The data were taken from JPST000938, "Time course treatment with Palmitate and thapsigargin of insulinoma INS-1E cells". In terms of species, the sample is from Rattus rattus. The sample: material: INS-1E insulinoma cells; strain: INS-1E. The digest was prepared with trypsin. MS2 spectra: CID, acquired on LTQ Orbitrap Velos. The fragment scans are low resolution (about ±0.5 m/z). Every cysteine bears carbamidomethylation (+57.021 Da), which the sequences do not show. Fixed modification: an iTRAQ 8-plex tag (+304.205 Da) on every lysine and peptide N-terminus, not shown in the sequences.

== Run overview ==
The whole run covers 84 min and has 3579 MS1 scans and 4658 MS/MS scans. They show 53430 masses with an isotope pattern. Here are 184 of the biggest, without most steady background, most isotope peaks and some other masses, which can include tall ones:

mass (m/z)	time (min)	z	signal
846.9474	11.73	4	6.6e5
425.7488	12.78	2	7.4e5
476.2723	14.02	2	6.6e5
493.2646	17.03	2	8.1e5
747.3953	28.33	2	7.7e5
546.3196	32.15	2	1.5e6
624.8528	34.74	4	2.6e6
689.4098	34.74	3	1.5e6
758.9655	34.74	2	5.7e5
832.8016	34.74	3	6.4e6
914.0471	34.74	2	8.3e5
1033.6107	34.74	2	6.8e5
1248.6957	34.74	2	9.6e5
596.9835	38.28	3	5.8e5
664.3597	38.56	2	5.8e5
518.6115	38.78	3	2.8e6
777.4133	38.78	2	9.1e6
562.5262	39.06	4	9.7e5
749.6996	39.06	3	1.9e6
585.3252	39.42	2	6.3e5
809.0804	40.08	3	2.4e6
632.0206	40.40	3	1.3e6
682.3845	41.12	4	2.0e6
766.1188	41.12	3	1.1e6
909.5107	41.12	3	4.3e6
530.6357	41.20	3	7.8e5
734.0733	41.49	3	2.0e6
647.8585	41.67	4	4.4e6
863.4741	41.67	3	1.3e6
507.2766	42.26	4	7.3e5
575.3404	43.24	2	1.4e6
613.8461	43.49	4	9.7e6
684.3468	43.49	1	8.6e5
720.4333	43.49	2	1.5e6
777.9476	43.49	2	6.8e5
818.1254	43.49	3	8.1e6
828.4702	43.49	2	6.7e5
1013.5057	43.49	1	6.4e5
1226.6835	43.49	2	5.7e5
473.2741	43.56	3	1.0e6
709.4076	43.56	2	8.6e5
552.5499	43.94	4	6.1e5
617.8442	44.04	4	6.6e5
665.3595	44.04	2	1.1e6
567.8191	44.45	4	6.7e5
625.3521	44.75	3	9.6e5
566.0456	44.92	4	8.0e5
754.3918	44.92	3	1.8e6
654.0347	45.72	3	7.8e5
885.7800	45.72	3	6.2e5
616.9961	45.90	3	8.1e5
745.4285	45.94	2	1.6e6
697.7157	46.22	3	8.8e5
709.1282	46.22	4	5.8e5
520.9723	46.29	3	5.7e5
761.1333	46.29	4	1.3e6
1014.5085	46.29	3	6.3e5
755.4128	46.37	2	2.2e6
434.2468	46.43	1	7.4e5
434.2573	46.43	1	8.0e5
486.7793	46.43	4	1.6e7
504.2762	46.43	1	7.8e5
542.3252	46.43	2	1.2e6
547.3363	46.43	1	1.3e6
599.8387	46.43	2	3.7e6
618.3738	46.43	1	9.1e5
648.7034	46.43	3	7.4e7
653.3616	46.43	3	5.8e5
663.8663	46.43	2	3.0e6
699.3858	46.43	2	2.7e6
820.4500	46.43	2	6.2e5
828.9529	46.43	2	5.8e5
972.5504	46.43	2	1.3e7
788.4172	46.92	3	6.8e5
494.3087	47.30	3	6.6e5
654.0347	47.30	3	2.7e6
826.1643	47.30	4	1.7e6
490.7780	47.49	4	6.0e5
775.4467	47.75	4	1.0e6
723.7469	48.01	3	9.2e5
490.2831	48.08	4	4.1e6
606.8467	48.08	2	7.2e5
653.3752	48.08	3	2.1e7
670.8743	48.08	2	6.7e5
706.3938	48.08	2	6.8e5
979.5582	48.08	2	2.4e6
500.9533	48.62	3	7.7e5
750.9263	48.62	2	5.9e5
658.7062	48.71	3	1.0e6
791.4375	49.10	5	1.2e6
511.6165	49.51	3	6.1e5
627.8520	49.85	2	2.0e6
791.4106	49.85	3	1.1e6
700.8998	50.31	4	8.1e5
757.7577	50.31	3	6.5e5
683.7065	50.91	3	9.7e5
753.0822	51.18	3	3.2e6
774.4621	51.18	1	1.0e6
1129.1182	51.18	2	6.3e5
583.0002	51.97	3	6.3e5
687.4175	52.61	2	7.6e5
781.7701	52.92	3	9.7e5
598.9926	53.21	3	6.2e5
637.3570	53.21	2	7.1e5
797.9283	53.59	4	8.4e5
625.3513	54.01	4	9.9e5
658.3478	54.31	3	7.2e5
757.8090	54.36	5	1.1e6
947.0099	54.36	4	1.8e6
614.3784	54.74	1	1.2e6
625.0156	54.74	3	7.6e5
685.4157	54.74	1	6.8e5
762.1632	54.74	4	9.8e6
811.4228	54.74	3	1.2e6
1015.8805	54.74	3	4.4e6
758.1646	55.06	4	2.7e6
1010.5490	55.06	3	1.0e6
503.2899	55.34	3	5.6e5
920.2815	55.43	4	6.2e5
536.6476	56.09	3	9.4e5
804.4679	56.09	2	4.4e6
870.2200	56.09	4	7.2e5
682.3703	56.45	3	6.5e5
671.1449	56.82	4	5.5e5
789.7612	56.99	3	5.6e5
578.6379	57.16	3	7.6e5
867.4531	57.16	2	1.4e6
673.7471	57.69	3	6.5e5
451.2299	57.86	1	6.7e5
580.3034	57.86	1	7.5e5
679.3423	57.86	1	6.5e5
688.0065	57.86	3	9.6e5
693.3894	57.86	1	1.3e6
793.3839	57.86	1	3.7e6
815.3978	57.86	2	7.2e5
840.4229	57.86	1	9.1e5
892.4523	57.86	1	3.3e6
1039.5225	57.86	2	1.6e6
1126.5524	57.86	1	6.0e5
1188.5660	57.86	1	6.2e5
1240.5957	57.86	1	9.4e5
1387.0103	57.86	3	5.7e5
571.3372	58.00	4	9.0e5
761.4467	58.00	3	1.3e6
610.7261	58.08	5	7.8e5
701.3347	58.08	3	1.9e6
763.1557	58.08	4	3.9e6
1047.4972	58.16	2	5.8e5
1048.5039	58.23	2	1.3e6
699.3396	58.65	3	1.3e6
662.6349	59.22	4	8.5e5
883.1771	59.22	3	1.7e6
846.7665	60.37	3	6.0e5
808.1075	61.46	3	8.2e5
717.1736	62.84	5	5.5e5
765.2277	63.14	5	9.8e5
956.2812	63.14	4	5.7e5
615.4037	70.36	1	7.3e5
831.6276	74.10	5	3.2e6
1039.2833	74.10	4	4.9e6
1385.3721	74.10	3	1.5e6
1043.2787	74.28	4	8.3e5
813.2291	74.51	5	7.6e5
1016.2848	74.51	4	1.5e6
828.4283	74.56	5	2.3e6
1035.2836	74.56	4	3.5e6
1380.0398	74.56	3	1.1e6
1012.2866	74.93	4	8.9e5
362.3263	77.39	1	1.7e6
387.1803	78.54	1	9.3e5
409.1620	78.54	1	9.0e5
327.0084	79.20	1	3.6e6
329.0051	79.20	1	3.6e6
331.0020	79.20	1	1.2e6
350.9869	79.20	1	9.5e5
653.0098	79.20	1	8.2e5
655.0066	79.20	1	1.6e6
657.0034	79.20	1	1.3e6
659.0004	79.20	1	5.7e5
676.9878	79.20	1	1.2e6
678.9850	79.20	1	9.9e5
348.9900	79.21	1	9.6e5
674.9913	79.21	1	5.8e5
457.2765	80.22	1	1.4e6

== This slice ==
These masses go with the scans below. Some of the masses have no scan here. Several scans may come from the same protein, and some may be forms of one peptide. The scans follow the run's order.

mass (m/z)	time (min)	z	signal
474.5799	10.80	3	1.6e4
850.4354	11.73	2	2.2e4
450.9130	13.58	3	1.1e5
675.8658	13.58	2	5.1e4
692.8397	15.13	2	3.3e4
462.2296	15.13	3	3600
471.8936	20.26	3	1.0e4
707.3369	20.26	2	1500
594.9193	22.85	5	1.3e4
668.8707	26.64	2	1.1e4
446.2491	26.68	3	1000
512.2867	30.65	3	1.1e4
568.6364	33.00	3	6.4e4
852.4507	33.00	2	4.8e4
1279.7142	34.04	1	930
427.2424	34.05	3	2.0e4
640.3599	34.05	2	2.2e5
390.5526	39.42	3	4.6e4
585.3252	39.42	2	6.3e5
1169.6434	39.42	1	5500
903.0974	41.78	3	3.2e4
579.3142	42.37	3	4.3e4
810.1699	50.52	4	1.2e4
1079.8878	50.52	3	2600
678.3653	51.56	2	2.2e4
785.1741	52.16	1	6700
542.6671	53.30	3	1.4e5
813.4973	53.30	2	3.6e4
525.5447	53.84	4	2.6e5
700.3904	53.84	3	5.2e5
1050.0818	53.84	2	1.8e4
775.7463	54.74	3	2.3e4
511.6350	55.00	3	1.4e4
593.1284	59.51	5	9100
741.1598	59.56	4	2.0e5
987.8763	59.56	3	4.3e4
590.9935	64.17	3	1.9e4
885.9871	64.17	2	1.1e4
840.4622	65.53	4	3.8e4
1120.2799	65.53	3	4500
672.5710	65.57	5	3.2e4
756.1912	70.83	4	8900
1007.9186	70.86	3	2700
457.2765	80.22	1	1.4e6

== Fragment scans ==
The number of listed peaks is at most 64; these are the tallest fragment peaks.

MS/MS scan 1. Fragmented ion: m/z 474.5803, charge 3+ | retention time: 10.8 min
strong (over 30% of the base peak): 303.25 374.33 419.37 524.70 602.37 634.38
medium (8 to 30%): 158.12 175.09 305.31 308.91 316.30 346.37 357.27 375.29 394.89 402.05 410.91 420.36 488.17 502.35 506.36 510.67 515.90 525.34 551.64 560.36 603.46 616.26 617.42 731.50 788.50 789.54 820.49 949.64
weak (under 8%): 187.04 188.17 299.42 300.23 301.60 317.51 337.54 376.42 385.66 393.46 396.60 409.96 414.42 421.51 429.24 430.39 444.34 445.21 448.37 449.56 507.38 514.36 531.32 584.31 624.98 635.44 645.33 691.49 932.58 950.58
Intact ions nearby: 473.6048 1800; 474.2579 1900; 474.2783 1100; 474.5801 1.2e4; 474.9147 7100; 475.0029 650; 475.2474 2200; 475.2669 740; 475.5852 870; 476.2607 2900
Likeliest peptide: NSQGEEVAQR, probability 0.99
Explained peaks:
374.33 y3+
602.37 y5+
524.70 b7++
419.37 b1+
634.38 b3+
303.25 y2+
788.50 y7+
560.36 b8++
410.91 b5++
949.64 b6+
394.89 y7++
375.29 y3+ isotope
506.36 b2+
346.37 b4++
175.09 y1+
820.49 b5+
357.27 y3-NH3+ or y6-H2O++
731.50 y6+
515.90 b7-H2O++
789.54 y7+ isotope
158.12 y1-NH3+
617.42 b3-NH3+
603.46 y5+ isotope
420.36 b1+ isotope
502.35 y9++
635.44 b3+ isotope
691.49 b4+
950.58 b6+ isotope
507.38 b2+ isotope

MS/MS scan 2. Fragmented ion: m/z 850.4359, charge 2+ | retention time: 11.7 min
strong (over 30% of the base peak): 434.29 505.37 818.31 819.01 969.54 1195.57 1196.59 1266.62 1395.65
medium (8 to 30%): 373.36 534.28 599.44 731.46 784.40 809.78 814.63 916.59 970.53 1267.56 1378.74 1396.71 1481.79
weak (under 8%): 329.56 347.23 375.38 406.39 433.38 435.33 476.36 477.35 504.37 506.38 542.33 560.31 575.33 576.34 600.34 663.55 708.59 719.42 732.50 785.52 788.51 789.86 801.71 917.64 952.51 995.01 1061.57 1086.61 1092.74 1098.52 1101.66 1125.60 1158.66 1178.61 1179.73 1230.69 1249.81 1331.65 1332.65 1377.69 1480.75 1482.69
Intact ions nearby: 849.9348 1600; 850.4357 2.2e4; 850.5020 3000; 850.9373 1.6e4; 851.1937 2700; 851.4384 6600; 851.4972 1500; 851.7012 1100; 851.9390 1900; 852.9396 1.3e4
Likeliest peptide: EAPEGQGQGPQAAR, probability 0.99
Explained peaks:
1195.57 y12+
1196.59 y12+ isotope
505.37 b2+
434.29 b1+
1266.62 y13+
969.54 y10+
1267.56 y13+ isotope
784.40 y8+
731.46 b4+
970.53 y10+ isotope
599.44 y6+
916.59 b6+
435.33 b1+ isotope
477.35 a2+
406.39 a1+
1158.66 b9+
732.50 b4+ isotope
785.52 y8+ isotope
542.33 y5+
1101.66 b8+
506.38 b2+ isotope
952.51 y10-NH3+
1178.61 y12-NH3+
1098.52 y11+
788.51 b5+
917.64 b6+ isotope

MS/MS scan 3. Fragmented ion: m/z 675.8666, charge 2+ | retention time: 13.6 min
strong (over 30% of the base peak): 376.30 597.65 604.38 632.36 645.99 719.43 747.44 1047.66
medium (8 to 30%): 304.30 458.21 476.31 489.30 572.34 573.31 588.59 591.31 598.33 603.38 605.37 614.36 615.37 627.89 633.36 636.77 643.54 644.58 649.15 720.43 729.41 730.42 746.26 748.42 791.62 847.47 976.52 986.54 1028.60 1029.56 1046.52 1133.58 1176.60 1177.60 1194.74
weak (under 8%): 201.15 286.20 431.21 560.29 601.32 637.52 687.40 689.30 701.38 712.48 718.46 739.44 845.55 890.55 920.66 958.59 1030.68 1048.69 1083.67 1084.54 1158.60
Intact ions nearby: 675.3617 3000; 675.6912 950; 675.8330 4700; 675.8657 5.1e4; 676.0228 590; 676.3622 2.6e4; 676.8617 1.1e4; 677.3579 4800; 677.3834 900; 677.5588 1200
Likeliest peptide: ALDDTARER, probability 0.99
Explained peaks:
604.38 b3+
719.43 b4+
747.44 y6+
632.36 y5+
1047.66 b7+
376.30 b1+
605.37 b3+ isotope
729.41 y6-H2O+
1176.60 b8+
748.42 y6+ isotope
720.43 b4+ isotope
614.36 y5-H2O+
1177.60 b8+ isotope
1029.56 b7-H2O+
633.36 y5+ isotope
489.30 b2+
304.30 y2+
701.38 b4-H2O+
1158.60 b8-H2O+
958.59 y8-NH3+
1048.69 b7+ isotope
286.20 y2-H2O+
845.55 y7-NH3+

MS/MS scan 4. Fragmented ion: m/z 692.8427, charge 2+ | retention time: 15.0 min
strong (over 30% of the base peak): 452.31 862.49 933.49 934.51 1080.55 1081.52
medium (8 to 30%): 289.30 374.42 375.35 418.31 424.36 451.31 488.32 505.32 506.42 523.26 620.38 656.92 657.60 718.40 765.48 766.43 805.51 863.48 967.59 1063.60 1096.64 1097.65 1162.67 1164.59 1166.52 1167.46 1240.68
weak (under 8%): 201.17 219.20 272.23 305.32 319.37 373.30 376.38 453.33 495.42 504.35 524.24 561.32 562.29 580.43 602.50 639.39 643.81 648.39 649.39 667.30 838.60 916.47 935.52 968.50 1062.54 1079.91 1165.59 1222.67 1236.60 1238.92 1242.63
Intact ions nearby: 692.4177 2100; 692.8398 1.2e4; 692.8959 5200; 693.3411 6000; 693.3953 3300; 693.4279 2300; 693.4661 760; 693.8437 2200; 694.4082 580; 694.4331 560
Likeliest peptide: FAGSGNEENR, probability 0.99
Explained peaks:
933.49 y9+
862.49 y8+
452.31 b1+
934.51 y9+ isotope
289.30 y2+
424.36 a1+
1096.64 b8+
863.48 y8+ isotope
505.32 b2-H2O+
718.40 y6+
805.51 y7+
418.31 y3+
1097.65 b8+ isotope
967.59 b7+
838.60 b6+
639.39 a4+
453.33 b1+ isotope
580.43 b3+
968.50 b7+ isotope
916.47 y9-NH3+
272.23 y2-NH3+
495.42 a2+

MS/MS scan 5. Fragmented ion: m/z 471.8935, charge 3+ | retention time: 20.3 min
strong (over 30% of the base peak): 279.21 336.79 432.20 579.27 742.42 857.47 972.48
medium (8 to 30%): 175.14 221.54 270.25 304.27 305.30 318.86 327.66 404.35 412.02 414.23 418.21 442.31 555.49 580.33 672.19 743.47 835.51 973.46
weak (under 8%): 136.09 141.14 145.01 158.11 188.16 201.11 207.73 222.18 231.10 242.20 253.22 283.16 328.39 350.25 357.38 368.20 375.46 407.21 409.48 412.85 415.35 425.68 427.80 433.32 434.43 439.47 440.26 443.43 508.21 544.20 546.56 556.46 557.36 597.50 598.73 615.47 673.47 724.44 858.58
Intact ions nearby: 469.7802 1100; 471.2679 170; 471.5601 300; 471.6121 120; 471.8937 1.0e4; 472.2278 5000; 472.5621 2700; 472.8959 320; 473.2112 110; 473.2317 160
Likeliest peptide: HDDYFQER, probability 0.99
Explained peaks:
336.79 b3++
579.27 y4+
742.42 y5+
432.20 y3+
279.21 b2++
972.48 y7+
857.47 y6+
580.33 y4+ isotope
418.21 b4++
221.54 b1++
442.31 b1+
743.47 y5+ isotope
973.46 y7+ isotope
304.27 y2+
672.19 b3+
414.23 a1+ or y3-H2O+
175.14 y1+
835.51 b4+
858.58 y6+ isotope
433.32 y3+ isotope
158.11 y1-NH3+
136.09 Y immonium
443.43 b1+ isotope

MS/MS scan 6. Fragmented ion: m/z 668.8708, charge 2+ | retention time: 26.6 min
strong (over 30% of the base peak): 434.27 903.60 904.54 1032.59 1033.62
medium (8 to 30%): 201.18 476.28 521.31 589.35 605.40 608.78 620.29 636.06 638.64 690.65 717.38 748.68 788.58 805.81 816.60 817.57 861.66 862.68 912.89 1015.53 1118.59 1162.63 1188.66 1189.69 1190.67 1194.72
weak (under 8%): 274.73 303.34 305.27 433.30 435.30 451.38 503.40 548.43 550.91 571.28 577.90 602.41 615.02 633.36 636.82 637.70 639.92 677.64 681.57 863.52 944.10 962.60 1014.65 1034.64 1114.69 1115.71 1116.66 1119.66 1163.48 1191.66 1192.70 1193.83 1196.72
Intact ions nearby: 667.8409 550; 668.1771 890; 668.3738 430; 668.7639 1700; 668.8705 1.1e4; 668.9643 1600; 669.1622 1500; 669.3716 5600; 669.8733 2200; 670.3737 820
Likeliest peptide: ESVQITAER, probability 0.99
Explained peaks:
903.60 y8+
434.27 b1+
904.54 y8+ isotope
717.38 y6+
476.28 y4+
861.66 b5+
1162.63 b8+
521.31 b2+
1015.53 b7-H2O+
589.35 y5+
816.60 y7+
620.29 b3+
862.68 b5+ isotope
571.28 y5-H2O+
602.41 b3-H2O+
962.60 b6+
1163.48 b8+ isotope
503.40 b2-H2O+
435.30 b1+ isotope

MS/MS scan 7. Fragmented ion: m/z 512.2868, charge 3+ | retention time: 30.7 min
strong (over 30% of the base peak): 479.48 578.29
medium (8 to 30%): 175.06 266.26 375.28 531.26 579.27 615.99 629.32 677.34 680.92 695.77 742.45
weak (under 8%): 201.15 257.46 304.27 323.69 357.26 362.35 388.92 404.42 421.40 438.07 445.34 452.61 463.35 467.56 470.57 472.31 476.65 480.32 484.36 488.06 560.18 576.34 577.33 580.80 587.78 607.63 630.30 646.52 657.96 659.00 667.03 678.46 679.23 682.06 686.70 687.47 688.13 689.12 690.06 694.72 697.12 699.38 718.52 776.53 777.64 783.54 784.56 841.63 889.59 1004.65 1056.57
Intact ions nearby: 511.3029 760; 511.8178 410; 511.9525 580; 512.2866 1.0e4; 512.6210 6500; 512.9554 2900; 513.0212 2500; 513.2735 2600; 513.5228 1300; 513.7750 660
Likeliest peptide: GTDVVLDRAER, probability 0.99
Explained peaks:
479.48 y8++
578.29 b3+
266.26 y4++
677.34 b4+
680.92 b10++
742.45 y6-NH3+
629.32 y5-NH3+
579.27 b3+ isotope
375.28 y3+
175.06 y1+
531.26 y4+
1004.65 b7+
678.46 b4+ isotope
776.53 b5+
580.80 b8++
362.35 b1+
463.35 b2+
630.30 y5-NH3+ isotope
889.59 b6+
304.27 y2+
323.69 y5++

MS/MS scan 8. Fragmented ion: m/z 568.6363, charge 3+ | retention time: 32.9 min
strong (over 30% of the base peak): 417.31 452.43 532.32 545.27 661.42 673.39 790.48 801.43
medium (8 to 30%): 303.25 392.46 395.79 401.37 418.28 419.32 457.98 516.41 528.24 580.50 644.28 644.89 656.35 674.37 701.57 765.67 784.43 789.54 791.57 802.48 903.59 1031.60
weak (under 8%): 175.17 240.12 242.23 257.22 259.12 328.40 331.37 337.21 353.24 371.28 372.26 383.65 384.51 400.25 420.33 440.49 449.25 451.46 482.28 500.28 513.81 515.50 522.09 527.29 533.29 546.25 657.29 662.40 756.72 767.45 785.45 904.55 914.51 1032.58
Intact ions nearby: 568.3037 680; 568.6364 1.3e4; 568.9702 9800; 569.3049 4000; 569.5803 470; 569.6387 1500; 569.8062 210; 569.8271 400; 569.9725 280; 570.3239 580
Likeliest peptide: NIEELQQQNQR, probability 0.99
Explained peaks:
790.48 b4+
673.39 y5+
545.27 y4+
417.31 y3+
532.32 b2+
801.43 y6+
452.43 b5++
661.42 b3+
903.59 b5+
765.67 b10++
791.57 b4+ isotope
419.32 b1+
395.79 b4++
644.28 b8++ or b3-NH3+
656.35 y5-NH3+
580.50 b7++
1031.60 b6+
674.37 y5+ isotope
784.43 y6-NH3+
528.24 y4-NH3+
303.25 y2+
701.57 b9++
457.98 y7++
418.28 y3+ isotope
802.48 y6+ isotope
401.37 y6++
516.41 b6++
904.55 b5+ isotope
657.29 y5-NH3+ isotope
400.25 y3-NH3+
546.25 y4+ isotope
785.45 y6-NH3+ isotope
533.29 b2+ isotope
662.40 b3+ isotope
1032.58 b6+ isotope
337.21 y5++
914.51 y7+
527.29 y4-H2O+
175.17 y1+
420.33 b1+ isotope

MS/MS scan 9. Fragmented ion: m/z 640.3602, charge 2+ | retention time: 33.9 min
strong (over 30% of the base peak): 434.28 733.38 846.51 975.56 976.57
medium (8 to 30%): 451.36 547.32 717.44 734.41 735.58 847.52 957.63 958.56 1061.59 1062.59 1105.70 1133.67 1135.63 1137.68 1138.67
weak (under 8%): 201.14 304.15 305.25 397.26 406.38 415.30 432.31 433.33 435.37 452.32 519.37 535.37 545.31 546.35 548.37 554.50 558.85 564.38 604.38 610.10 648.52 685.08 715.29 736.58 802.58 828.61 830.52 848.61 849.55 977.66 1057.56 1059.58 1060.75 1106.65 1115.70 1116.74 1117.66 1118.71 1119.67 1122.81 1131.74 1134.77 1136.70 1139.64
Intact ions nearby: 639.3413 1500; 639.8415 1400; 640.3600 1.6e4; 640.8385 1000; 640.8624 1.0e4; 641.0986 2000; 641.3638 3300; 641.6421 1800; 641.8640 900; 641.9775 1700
Likeliest peptide: EITSLQER, probability 0.99
Explained peaks:
846.51 y7+
434.28 b1+
733.38 y6+
847.52 y7+ isotope
547.32 b2+
734.41 y6+ isotope
717.44 b4-H2O+
1105.70 b7+
519.37 a2+
435.37 b1+ isotope
548.37 b2+ isotope
830.52 b5-H2O+
1106.65 b7+ isotope
432.31 y3+
545.31 y4+
406.38 a1+
304.15 y2+
648.52 b3+

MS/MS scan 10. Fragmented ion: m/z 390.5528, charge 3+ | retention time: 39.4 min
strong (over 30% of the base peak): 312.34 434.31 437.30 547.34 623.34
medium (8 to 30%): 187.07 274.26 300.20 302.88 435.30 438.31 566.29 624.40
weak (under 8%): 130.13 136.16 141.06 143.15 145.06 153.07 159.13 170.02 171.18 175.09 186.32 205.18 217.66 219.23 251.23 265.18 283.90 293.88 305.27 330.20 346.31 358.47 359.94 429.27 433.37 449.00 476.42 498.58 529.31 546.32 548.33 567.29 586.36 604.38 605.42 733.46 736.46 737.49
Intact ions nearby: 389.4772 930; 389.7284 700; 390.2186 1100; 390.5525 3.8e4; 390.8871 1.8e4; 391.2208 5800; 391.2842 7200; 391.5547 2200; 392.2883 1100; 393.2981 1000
Likeliest peptide: EIGEYVR, probability 0.99
Explained peaks:
434.31 b1+
437.30 y3+
623.34 y5+
547.34 b2+
312.34 y5++
566.29 y4+
302.88 b3++
274.26 y2+
624.40 y5+ isotope
435.30 b1+ isotope
438.31 y3+ isotope
604.38 b3+
175.09 y1+
567.29 y4+ isotope
736.46 y6+
733.46 b4+
605.42 b3+ isotope
529.31 b2-H2O+
219.23 y3++
449.00 b5++
283.90 y4++
737.49 y6+ isotope

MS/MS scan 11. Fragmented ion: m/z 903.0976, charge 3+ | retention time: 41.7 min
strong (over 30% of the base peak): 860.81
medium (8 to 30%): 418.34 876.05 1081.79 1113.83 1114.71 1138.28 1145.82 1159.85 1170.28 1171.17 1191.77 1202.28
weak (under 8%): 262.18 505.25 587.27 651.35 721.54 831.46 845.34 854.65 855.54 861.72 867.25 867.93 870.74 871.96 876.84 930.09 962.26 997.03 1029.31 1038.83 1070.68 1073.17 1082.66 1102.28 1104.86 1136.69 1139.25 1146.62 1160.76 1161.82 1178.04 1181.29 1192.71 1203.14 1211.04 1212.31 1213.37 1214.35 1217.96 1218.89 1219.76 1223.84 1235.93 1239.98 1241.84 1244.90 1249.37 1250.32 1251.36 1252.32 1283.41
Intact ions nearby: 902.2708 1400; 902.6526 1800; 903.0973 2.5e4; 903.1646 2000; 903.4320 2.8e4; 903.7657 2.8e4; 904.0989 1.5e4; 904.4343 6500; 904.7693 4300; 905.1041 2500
Likeliest peptide: LSSEM(ox)NTSTVNSAREELM(ox)ESR, probability 0.90
Explained peaks:
1170.28 b8+
418.34 b1+
1145.82 y20++
1171.17 b8+ isotope
262.18 y2+
721.54 b4+
1102.28 y19++
651.35 y5+

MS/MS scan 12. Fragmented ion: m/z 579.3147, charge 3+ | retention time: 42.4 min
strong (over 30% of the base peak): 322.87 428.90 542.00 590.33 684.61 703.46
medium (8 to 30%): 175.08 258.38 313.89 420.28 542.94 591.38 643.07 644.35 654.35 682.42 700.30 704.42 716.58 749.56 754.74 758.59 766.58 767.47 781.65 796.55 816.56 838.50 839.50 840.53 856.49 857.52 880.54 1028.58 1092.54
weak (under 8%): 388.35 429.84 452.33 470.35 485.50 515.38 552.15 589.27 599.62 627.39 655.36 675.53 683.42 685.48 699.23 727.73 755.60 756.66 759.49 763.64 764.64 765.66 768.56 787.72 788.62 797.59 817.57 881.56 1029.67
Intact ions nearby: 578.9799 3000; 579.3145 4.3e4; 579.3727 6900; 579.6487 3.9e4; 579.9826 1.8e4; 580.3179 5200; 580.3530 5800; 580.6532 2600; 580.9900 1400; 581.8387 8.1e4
Likeliest peptide: M(ox)SDLIPDEALRR, probability 0.99
Explained peaks:
542.00 y9++
322.87 y5++
428.90 y7++
590.33 y10-H2O++
703.46 b10++
856.49 y7+
654.35 b3+
839.50 y7-NH3+
767.47 b4+
644.35 y5+
880.54 b5+
643.07 y11++
258.38 y4++
175.08 y1+
1092.54 b7+
857.52 y7+ isotope
838.50 y7-H2O+
840.53 y7-NH3+ isotope
781.65 b11++
485.50 y8++
655.36 b3+ isotope
515.38 y4+
768.56 b4+ isotope
452.33 b1+
881.56 b5+ isotope
627.39 y5-NH3+
599.62 y10++

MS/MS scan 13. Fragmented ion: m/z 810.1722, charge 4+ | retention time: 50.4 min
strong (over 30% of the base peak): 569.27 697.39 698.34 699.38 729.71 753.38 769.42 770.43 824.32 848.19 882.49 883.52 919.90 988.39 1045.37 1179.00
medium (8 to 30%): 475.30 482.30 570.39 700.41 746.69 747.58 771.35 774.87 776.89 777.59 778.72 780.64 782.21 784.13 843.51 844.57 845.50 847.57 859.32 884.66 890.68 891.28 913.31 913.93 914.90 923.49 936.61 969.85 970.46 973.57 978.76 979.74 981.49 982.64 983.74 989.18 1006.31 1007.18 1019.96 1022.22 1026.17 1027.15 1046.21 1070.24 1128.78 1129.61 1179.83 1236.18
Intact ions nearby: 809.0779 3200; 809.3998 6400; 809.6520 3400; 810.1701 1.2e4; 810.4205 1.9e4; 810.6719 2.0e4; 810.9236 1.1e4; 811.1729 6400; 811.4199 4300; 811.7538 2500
Likeliest peptide: LGPPSSPSAADKEENPAVLAESCFR, probability 0.99
Explained peaks:
769.42 y6+
1045.37 b15++
698.34 y5+
882.49 y7+
1179.00 b18++
569.27 y4+
770.43 y6+ isotope
883.52 y7+ isotope
699.38 y5+ isotope
988.39 b14++
981.49 y8+
482.30 y3+
859.32 b12++
982.64 y8+ isotope
570.39 y4+ isotope
923.49 b13++
843.51 b6+
475.30 b2+

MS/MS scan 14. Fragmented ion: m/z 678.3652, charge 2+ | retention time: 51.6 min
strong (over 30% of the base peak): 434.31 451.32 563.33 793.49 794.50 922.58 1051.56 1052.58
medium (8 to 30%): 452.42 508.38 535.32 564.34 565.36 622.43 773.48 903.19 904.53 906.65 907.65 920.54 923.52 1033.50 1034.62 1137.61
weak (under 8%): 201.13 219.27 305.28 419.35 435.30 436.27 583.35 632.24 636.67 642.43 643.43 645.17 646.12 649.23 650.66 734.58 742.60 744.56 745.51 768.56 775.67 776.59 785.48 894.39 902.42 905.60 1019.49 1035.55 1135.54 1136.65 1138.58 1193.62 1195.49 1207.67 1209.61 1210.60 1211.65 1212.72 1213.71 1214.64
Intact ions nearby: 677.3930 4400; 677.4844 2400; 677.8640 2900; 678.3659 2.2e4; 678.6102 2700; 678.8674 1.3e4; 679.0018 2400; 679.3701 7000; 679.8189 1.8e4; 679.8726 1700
Likeliest peptide: EEPLFNFR, probability 0.98
Explained peaks:
793.49 y6+
563.33 b2+
922.58 y7+
434.31 b1+
794.50 y6+ isotope
564.34 b2+ isotope
923.52 y7+ isotope
1034.62 b6+
773.48 b4+
535.32 a2+
920.54 b5+
904.53 y7-H2O+
745.51 a4+
1035.55 b6+ isotope
305.28 y2-NH3+
436.27 y3+
583.35 y4+
435.30 b1+ isotope
642.43 b3-H2O+

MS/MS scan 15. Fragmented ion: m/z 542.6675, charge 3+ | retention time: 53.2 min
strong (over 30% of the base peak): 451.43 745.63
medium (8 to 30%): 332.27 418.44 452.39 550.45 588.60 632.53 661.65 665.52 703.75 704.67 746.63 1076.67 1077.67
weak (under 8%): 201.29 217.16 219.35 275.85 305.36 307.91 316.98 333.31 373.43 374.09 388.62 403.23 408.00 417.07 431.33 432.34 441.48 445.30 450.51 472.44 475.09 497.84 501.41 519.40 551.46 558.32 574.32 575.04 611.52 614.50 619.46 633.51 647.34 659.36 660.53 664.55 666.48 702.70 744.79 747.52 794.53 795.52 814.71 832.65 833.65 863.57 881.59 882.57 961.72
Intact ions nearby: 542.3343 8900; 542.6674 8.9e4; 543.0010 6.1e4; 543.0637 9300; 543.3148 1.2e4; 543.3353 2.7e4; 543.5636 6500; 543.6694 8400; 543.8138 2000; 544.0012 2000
Likeliest peptide: LTLISEDVK, probability 0.99
Explained peaks:
451.43 y1+
745.63 b4+
632.53 b3+
665.52 y3+
1076.67 b7+
588.60 b8++
550.45 y2+
452.39 y1+ isotope
746.63 b4+ isotope
418.44 b1+
1077.67 b7+ isotope
441.48 y5++
881.59 y5+
373.43 b4++
633.51 b3+ isotope
794.53 y4+
666.48 y3+ isotope
501.41 b2-H2O+
832.65 b5+
275.85 y2++
497.84 y6++
551.46 y2+ isotope
961.72 b6+
882.57 y5+ isotope
519.40 b2+
863.57 y5-H2O+
795.52 y4+ isotope
833.65 b5+ isotope

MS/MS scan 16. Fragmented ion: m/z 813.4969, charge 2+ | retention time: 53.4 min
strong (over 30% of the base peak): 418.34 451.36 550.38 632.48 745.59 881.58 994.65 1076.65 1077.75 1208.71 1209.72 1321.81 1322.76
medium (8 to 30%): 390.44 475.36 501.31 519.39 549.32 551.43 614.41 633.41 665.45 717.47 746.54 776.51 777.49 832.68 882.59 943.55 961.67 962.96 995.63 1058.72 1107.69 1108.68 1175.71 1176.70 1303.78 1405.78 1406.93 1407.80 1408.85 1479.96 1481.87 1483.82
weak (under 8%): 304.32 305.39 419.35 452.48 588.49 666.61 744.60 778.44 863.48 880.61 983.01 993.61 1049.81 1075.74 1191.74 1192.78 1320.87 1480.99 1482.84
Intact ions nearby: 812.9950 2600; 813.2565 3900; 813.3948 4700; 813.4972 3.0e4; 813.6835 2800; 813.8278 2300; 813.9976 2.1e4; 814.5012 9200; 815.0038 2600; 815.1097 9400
Same neutral mass as scan 15, at another charge and at about the same time. Recurring here: scan 15's b4+, b5+, b6+, b7+, y1+, y2+, y3+ and y5+.
Likeliest peptide: LTLISEDVK, probability 0.99
Explained peaks:
1076.65 b7+
550.38 y2+
1208.71 y8+
881.58 y5+
745.59 b4+
632.48 b3+
994.65 y6+
451.36 y1+
418.34 b1+
1209.72 y8+ isotope
1077.75 b7+ isotope
1175.71 b8+
1107.69 y7+
614.41 b3-H2O+
501.31 b2-H2O+
882.59 y5+ isotope
665.45 y3+
519.39 b2+
995.63 y6+ isotope
746.54 b4+ isotope
551.43 y2+ isotope
777.49 y4-NH3+
961.67 b6+
1108.68 y7+ isotope
832.68 b5+
390.44 a1+
943.55 b6-H2O+
633.41 b3+ isotope
1176.70 b8+ isotope
1058.72 b7-H2O+
776.51 y4-H2O+
778.44 y4-NH3+ isotope
666.61 y3+ isotope
452.48 y1+ isotope
863.48 y5-H2O+
419.35 b1+ isotope
1191.74 y8-NH3+

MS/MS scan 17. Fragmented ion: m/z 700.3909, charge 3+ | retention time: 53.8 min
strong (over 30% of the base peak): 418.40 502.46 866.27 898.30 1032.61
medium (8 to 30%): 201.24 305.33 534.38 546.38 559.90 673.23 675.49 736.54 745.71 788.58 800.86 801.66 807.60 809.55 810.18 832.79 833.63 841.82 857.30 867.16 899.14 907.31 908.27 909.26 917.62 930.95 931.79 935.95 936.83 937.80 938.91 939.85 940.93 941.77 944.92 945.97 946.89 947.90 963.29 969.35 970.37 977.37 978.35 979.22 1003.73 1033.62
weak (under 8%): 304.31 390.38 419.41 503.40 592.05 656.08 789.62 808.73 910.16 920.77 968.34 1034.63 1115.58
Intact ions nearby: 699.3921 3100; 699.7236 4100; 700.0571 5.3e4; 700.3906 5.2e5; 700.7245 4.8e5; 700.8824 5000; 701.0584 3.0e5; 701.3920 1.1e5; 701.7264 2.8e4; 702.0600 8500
Likeliest peptide: IQELEDM(ox)LAKER, probability 0.99
Explained peaks:
898.30 b10++
1032.61 b6+
418.40 b1+
534.38 y6++
1033.62 b6+ isotope
675.49 b3+
807.60 y4+
736.54 y3+
917.62 b5+
841.82 y11++
546.38 b2+
788.58 b4+
963.29 b11++
920.77 y5+
592.05 y7++
304.31 y2+
390.38 a1+
419.41 b1+ isotope
808.73 y4+ isotope

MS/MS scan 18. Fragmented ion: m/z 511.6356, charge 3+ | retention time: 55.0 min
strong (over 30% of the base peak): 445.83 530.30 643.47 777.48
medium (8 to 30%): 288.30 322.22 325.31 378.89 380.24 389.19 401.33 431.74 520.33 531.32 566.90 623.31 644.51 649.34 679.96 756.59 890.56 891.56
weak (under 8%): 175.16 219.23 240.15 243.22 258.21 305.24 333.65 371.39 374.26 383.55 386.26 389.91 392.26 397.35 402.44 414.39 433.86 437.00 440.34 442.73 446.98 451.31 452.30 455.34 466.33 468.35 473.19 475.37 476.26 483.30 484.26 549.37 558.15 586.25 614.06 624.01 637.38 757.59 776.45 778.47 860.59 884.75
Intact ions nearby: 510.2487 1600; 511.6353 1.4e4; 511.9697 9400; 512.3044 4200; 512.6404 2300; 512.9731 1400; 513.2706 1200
Likeliest peptide: SQEQILEILR, probability 0.99
Explained peaks:
643.47 y5+
445.83 b5++
530.30 y4+
777.48 b4+
756.59 y6+
890.56 b5+
679.96 b9++
401.33 y3+
623.31 b8++
566.90 b7++
644.51 y5+ isotope
520.33 b2+
288.30 y2+
531.32 y4+ isotope
649.34 b3+
325.31 b3++
378.89 y6++
322.22 y5++
891.56 b5+ isotope
175.16 y1+
778.47 b4+ isotope
757.59 y6+ isotope
392.26 b1+
402.44 y3+ isotope

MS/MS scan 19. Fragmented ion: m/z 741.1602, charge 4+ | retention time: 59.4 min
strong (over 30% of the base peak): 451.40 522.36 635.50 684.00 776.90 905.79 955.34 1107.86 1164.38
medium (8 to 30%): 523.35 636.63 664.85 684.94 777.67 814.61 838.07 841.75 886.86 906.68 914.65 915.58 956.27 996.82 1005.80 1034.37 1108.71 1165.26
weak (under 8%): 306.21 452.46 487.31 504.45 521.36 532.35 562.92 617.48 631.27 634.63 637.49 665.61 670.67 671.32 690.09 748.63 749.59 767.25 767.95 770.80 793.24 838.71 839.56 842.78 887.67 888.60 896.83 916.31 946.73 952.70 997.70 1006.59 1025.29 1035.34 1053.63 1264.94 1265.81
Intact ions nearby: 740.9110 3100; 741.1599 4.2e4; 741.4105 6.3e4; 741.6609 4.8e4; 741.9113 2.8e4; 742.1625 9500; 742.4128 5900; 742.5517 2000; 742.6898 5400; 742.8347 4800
Likeliest peptide: YLEEERPFAIEQVTGM(ox)LLAK, probability 0.99
Explained peaks:
522.36 y2+
1107.86 b16++
955.34 b13++
776.90 b10++
635.50 y3+
451.40 y1+
905.79 b12++
1164.38 b17++
1034.37 b15++
1005.80 b14++
523.35 y2+ isotope
841.75 b11++
636.63 y3+ isotope
996.82 b14-H2O++
452.46 y1+ isotope
748.63 y4+
562.92 b6++
952.70 y6+
617.48 y3-H2O+
749.59 y4+ isotope
1053.63 y7+
504.45 y2-H2O+

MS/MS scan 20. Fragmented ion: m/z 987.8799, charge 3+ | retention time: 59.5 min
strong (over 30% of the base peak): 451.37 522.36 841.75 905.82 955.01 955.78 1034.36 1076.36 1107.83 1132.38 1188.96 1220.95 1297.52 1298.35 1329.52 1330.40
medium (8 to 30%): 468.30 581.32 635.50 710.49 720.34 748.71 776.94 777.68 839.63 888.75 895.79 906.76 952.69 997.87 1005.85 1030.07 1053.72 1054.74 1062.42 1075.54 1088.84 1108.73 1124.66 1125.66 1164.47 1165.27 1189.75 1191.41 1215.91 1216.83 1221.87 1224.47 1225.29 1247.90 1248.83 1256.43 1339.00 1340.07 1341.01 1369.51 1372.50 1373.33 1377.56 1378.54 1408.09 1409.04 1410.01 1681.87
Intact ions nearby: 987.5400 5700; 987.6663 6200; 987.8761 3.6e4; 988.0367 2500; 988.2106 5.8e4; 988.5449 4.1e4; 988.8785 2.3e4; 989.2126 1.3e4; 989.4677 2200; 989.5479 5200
Same neutral mass as scan 19, in a different charge state and at about the same time. Recurring here: scan 19's b16++, b17++, y1+, y2+, y3+, y4+, y6+ and y7+.
Likeliest peptide: YLEEERPFAIEQVTGM(ox)LLAK, probability 0.99
Explained peaks:
905.82 b12++
955.01 b13++
841.75 b11++
1107.83 b16++
1220.95 b18++
522.36 y2+
451.37 y1+
1034.36 b15++
635.50 y3+
1256.43 b19++
468.30 b1+
839.63 b4+
1247.90 y19++
1164.47 b17++
1005.85 b14++
1053.72 y7+
748.71 y4+
710.49 b3+
1062.42 y16++
952.69 y6+
1054.74 y7+ isotope
581.32 b2+
1191.41 y18++
1124.66 b6+
997.87 y15++
776.94 b10++
720.34 b9++
1681.87 b11+

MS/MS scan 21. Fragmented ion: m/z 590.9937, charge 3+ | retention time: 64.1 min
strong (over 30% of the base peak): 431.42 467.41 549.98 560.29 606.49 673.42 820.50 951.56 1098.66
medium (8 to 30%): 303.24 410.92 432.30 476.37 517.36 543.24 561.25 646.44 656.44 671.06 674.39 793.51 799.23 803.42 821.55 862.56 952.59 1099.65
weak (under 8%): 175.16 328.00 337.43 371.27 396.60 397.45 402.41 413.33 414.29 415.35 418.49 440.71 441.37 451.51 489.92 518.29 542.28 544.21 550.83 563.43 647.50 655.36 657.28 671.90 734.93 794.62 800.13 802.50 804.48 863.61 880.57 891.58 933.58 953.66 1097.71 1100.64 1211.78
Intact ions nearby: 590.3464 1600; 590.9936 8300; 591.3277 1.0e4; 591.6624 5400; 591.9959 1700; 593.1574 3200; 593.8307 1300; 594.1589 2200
Likeliest peptide: LVEFSAFLEQQR, probability 0.99
Explained peaks:
560.29 y4+
951.56 b6+
467.41 b6-H2O++
431.42 y3+
673.42 y5+
549.98 b7++
820.50 y6+
1098.66 b7+
606.49 b8++
646.44 b3+
952.59 b6+ isotope
671.06 b9++
561.25 y4+ isotope
543.24 y4-NH3+
303.24 y2+
432.30 y3+ isotope
793.51 b4+
517.36 b2+
821.55 y6+ isotope
1099.65 b7+ isotope
862.56 b5-H2O+
656.44 y5-NH3+
799.23 b11++
410.92 y6++
674.39 y5+ isotope
476.37 b6++
803.42 y6-NH3+
880.57 b5+
891.58 y7+
414.29 y3-NH3+
863.61 b5-H2O+ isotope
542.28 y4-H2O+
1211.78 b8+
734.93 b10++
544.21 y4-NH3+ isotope
647.50 b3+ isotope
794.62 b4+ isotope
563.43 y9++
518.29 b2+ isotope
175.16 y1+
655.36 y5-H2O+
804.48 y6-NH3+ isotope
802.50 y6-H2O+
413.33 y3-H2O+
489.92 y8++
933.58 b6-H2O+
657.28 y5-NH3+ isotope

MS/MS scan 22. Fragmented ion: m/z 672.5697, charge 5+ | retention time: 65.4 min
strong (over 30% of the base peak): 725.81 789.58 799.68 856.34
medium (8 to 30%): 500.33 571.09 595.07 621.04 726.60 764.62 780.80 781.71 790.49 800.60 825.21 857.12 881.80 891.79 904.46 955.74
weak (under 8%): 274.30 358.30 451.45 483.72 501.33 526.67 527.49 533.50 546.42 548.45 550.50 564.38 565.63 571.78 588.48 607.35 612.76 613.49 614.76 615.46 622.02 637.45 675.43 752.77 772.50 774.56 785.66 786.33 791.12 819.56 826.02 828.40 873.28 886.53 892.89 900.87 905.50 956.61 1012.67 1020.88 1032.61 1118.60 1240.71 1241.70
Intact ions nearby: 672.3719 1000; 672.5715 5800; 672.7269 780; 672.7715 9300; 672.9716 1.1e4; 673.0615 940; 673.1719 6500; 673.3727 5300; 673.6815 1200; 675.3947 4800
Likeliest peptide: DNTIEHLLPLFLAQLKDECPEVR, probability 0.99
Explained peaks:
799.68 b11++
725.81 b10++ or y9++
789.58 y6+ or y10++
856.34 b12++
825.21 y11++
955.74 b14++
621.04 b8++
500.33 y4+
891.79 b13++
904.46 y7+
881.80 y12++
274.30 y2+
905.50 y7+ isotope
1240.71 b8+
501.33 y4+ isotope
564.38 b7++
886.53 y7-H2O+
607.35 a3+

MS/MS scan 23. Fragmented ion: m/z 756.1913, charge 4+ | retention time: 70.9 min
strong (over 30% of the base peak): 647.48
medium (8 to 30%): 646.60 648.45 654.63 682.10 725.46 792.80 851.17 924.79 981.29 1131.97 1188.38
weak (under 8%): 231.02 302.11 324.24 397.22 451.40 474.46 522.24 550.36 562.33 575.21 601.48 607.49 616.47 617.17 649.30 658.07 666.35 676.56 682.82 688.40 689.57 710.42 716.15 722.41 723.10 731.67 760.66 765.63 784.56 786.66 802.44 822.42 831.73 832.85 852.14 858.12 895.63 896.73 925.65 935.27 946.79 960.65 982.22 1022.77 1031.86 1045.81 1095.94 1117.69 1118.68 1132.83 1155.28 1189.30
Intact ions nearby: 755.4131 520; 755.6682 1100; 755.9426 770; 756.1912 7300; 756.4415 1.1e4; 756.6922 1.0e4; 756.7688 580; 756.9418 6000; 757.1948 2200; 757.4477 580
Likeliest peptide: EIITNAVRIEQEFLTEALPVK, probability 0.99
Explained peaks:
647.48 y3+
924.79 b13++
981.29 b14++
648.45 y3+ isotope
1131.97 b17++
851.17 b12++
1188.38 b18++
451.40 y1+
1022.77 b15-H2O++
658.07 b9++
324.24 y3++
831.73 y5+
786.66 b11++
960.65 y6+
550.36 y2+
722.41 b10++
832.85 y5+ isotope

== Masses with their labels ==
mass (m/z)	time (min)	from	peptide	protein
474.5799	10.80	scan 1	NSQGEEVAQR	Lmnb1
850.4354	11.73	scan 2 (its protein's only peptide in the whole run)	EAPEGQGQGPQAAR	Ppp1r12c (rests on one peptide)
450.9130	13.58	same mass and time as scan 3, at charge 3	ALDDTARER	Lmnb1
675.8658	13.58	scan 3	ALDDTARER	Lmnb1
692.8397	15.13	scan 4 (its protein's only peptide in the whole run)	FAGSGNEENR	Nhlrc2 (rests on one peptide)
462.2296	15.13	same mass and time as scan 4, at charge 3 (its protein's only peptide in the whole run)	FAGSGNEENR	Nhlrc2 (rests on one peptide)
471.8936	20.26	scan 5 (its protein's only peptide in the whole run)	HDDYFQER	Cpsf7 (rests on one peptide)
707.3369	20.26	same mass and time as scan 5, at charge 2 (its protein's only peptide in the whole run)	HDDYFQER	Cpsf7 (rests on one peptide)
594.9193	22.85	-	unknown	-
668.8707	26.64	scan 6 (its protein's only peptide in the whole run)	ESVQITAER	Erc1 (rests on one peptide)
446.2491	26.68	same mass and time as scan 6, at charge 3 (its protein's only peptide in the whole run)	ESVQITAER	Erc1 (rests on one peptide)
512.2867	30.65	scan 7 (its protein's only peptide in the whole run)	GTDVVLDRAER	Habp4 (rests on one peptide)
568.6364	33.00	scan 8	NIEELQQQNQR	Tpr
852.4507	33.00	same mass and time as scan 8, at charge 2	NIEELQQQNQR	Tpr
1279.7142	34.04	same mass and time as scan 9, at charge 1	EITSLQER	Tpr
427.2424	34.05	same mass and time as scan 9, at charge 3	EITSLQER	Tpr
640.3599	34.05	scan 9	EITSLQER	Tpr
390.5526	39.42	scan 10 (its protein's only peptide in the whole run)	EIGEYVR	Dkc1 (rests on one peptide)
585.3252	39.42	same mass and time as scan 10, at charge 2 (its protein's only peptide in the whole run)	EIGEYVR	Dkc1 (rests on one peptide)
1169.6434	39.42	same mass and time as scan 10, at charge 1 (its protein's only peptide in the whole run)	EIGEYVR	Dkc1 (rests on one peptide)
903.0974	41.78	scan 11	LSSEM(ox)NTSTVNSAREELM(ox)ESR	a variant or close relative of Lmnb1
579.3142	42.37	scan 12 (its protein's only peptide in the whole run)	M(ox)SDLIPDEALRR	Nsmce2 (rests on one peptide)
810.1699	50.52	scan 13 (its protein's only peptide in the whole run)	LGPPSSPSAADKEENPAVLAESCFR	Efr3a (rests on one peptide)
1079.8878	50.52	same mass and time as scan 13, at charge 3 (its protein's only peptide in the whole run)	LGPPSSPSAADKEENPAVLAESCFR	Efr3a (rests on one peptide)
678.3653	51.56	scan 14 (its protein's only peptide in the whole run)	EEPLFNFR	Gemin5 (rests on one peptide)
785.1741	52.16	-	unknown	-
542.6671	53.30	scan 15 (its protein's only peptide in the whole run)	LTLISEDVK	Ptpn1 (rests on one peptide)
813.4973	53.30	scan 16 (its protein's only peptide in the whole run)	LTLISEDVK	Ptpn1 (rests on one peptide)
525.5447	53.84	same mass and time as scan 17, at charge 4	IQELEDM(ox)LAKER	Lmnb1
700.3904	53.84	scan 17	IQELEDM(ox)LAKER	Lmnb1
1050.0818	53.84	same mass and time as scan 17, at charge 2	IQELEDM(ox)LAKER	Lmnb1
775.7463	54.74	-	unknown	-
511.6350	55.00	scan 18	SQEQILEILR	Tpr
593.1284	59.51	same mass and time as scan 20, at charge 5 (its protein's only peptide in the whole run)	YLEEERPFAIEQVTGM(ox)LLAK	Hspa4l (rests on one peptide)
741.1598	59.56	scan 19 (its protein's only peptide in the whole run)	YLEEERPFAIEQVTGM(ox)LLAK	Hspa4l (rests on one peptide)
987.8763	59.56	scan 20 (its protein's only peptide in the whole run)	YLEEERPFAIEQVTGM(ox)LLAK	Hspa4l (rests on one peptide)
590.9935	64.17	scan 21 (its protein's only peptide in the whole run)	LVEFSAFLEQQR	Tead1 (rests on one peptide)
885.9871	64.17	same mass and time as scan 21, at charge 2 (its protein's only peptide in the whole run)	LVEFSAFLEQQR	Tead1 (rests on one peptide)
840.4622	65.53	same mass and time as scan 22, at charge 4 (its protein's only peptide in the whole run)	DNTIEHLLPLFLAQLKDECPEVR	Ppp2r1a (rests on one peptide)
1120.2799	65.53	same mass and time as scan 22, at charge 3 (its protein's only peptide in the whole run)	DNTIEHLLPLFLAQLKDECPEVR	Ppp2r1a (rests on one peptide)
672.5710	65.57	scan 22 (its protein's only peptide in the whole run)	DNTIEHLLPLFLAQLKDECPEVR	Ppp2r1a (rests on one peptide)
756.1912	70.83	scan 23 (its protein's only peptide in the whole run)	EIITNAVRIEQEFLTEALPVK	Rrm2l1 (rests on one peptide)
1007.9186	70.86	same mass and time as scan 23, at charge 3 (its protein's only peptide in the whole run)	EIITNAVRIEQEFLTEALPVK	Rrm2l1 (rests on one peptide)
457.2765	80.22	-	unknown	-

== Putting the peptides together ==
- Scans 1, 3, 11 and 17: 4 peptides of Lamin-B1 (Lmnb1, P70615, Rattus norvegicus) or of its close relatives.
- Scans 8, 9 and 18: 3 peptides of Nucleoprotein TPR (Tpr, F1MA98, Rattus norvegicus). These scans cover residues 542-552, 738-745 and 1192-1201 of its 2360 residues.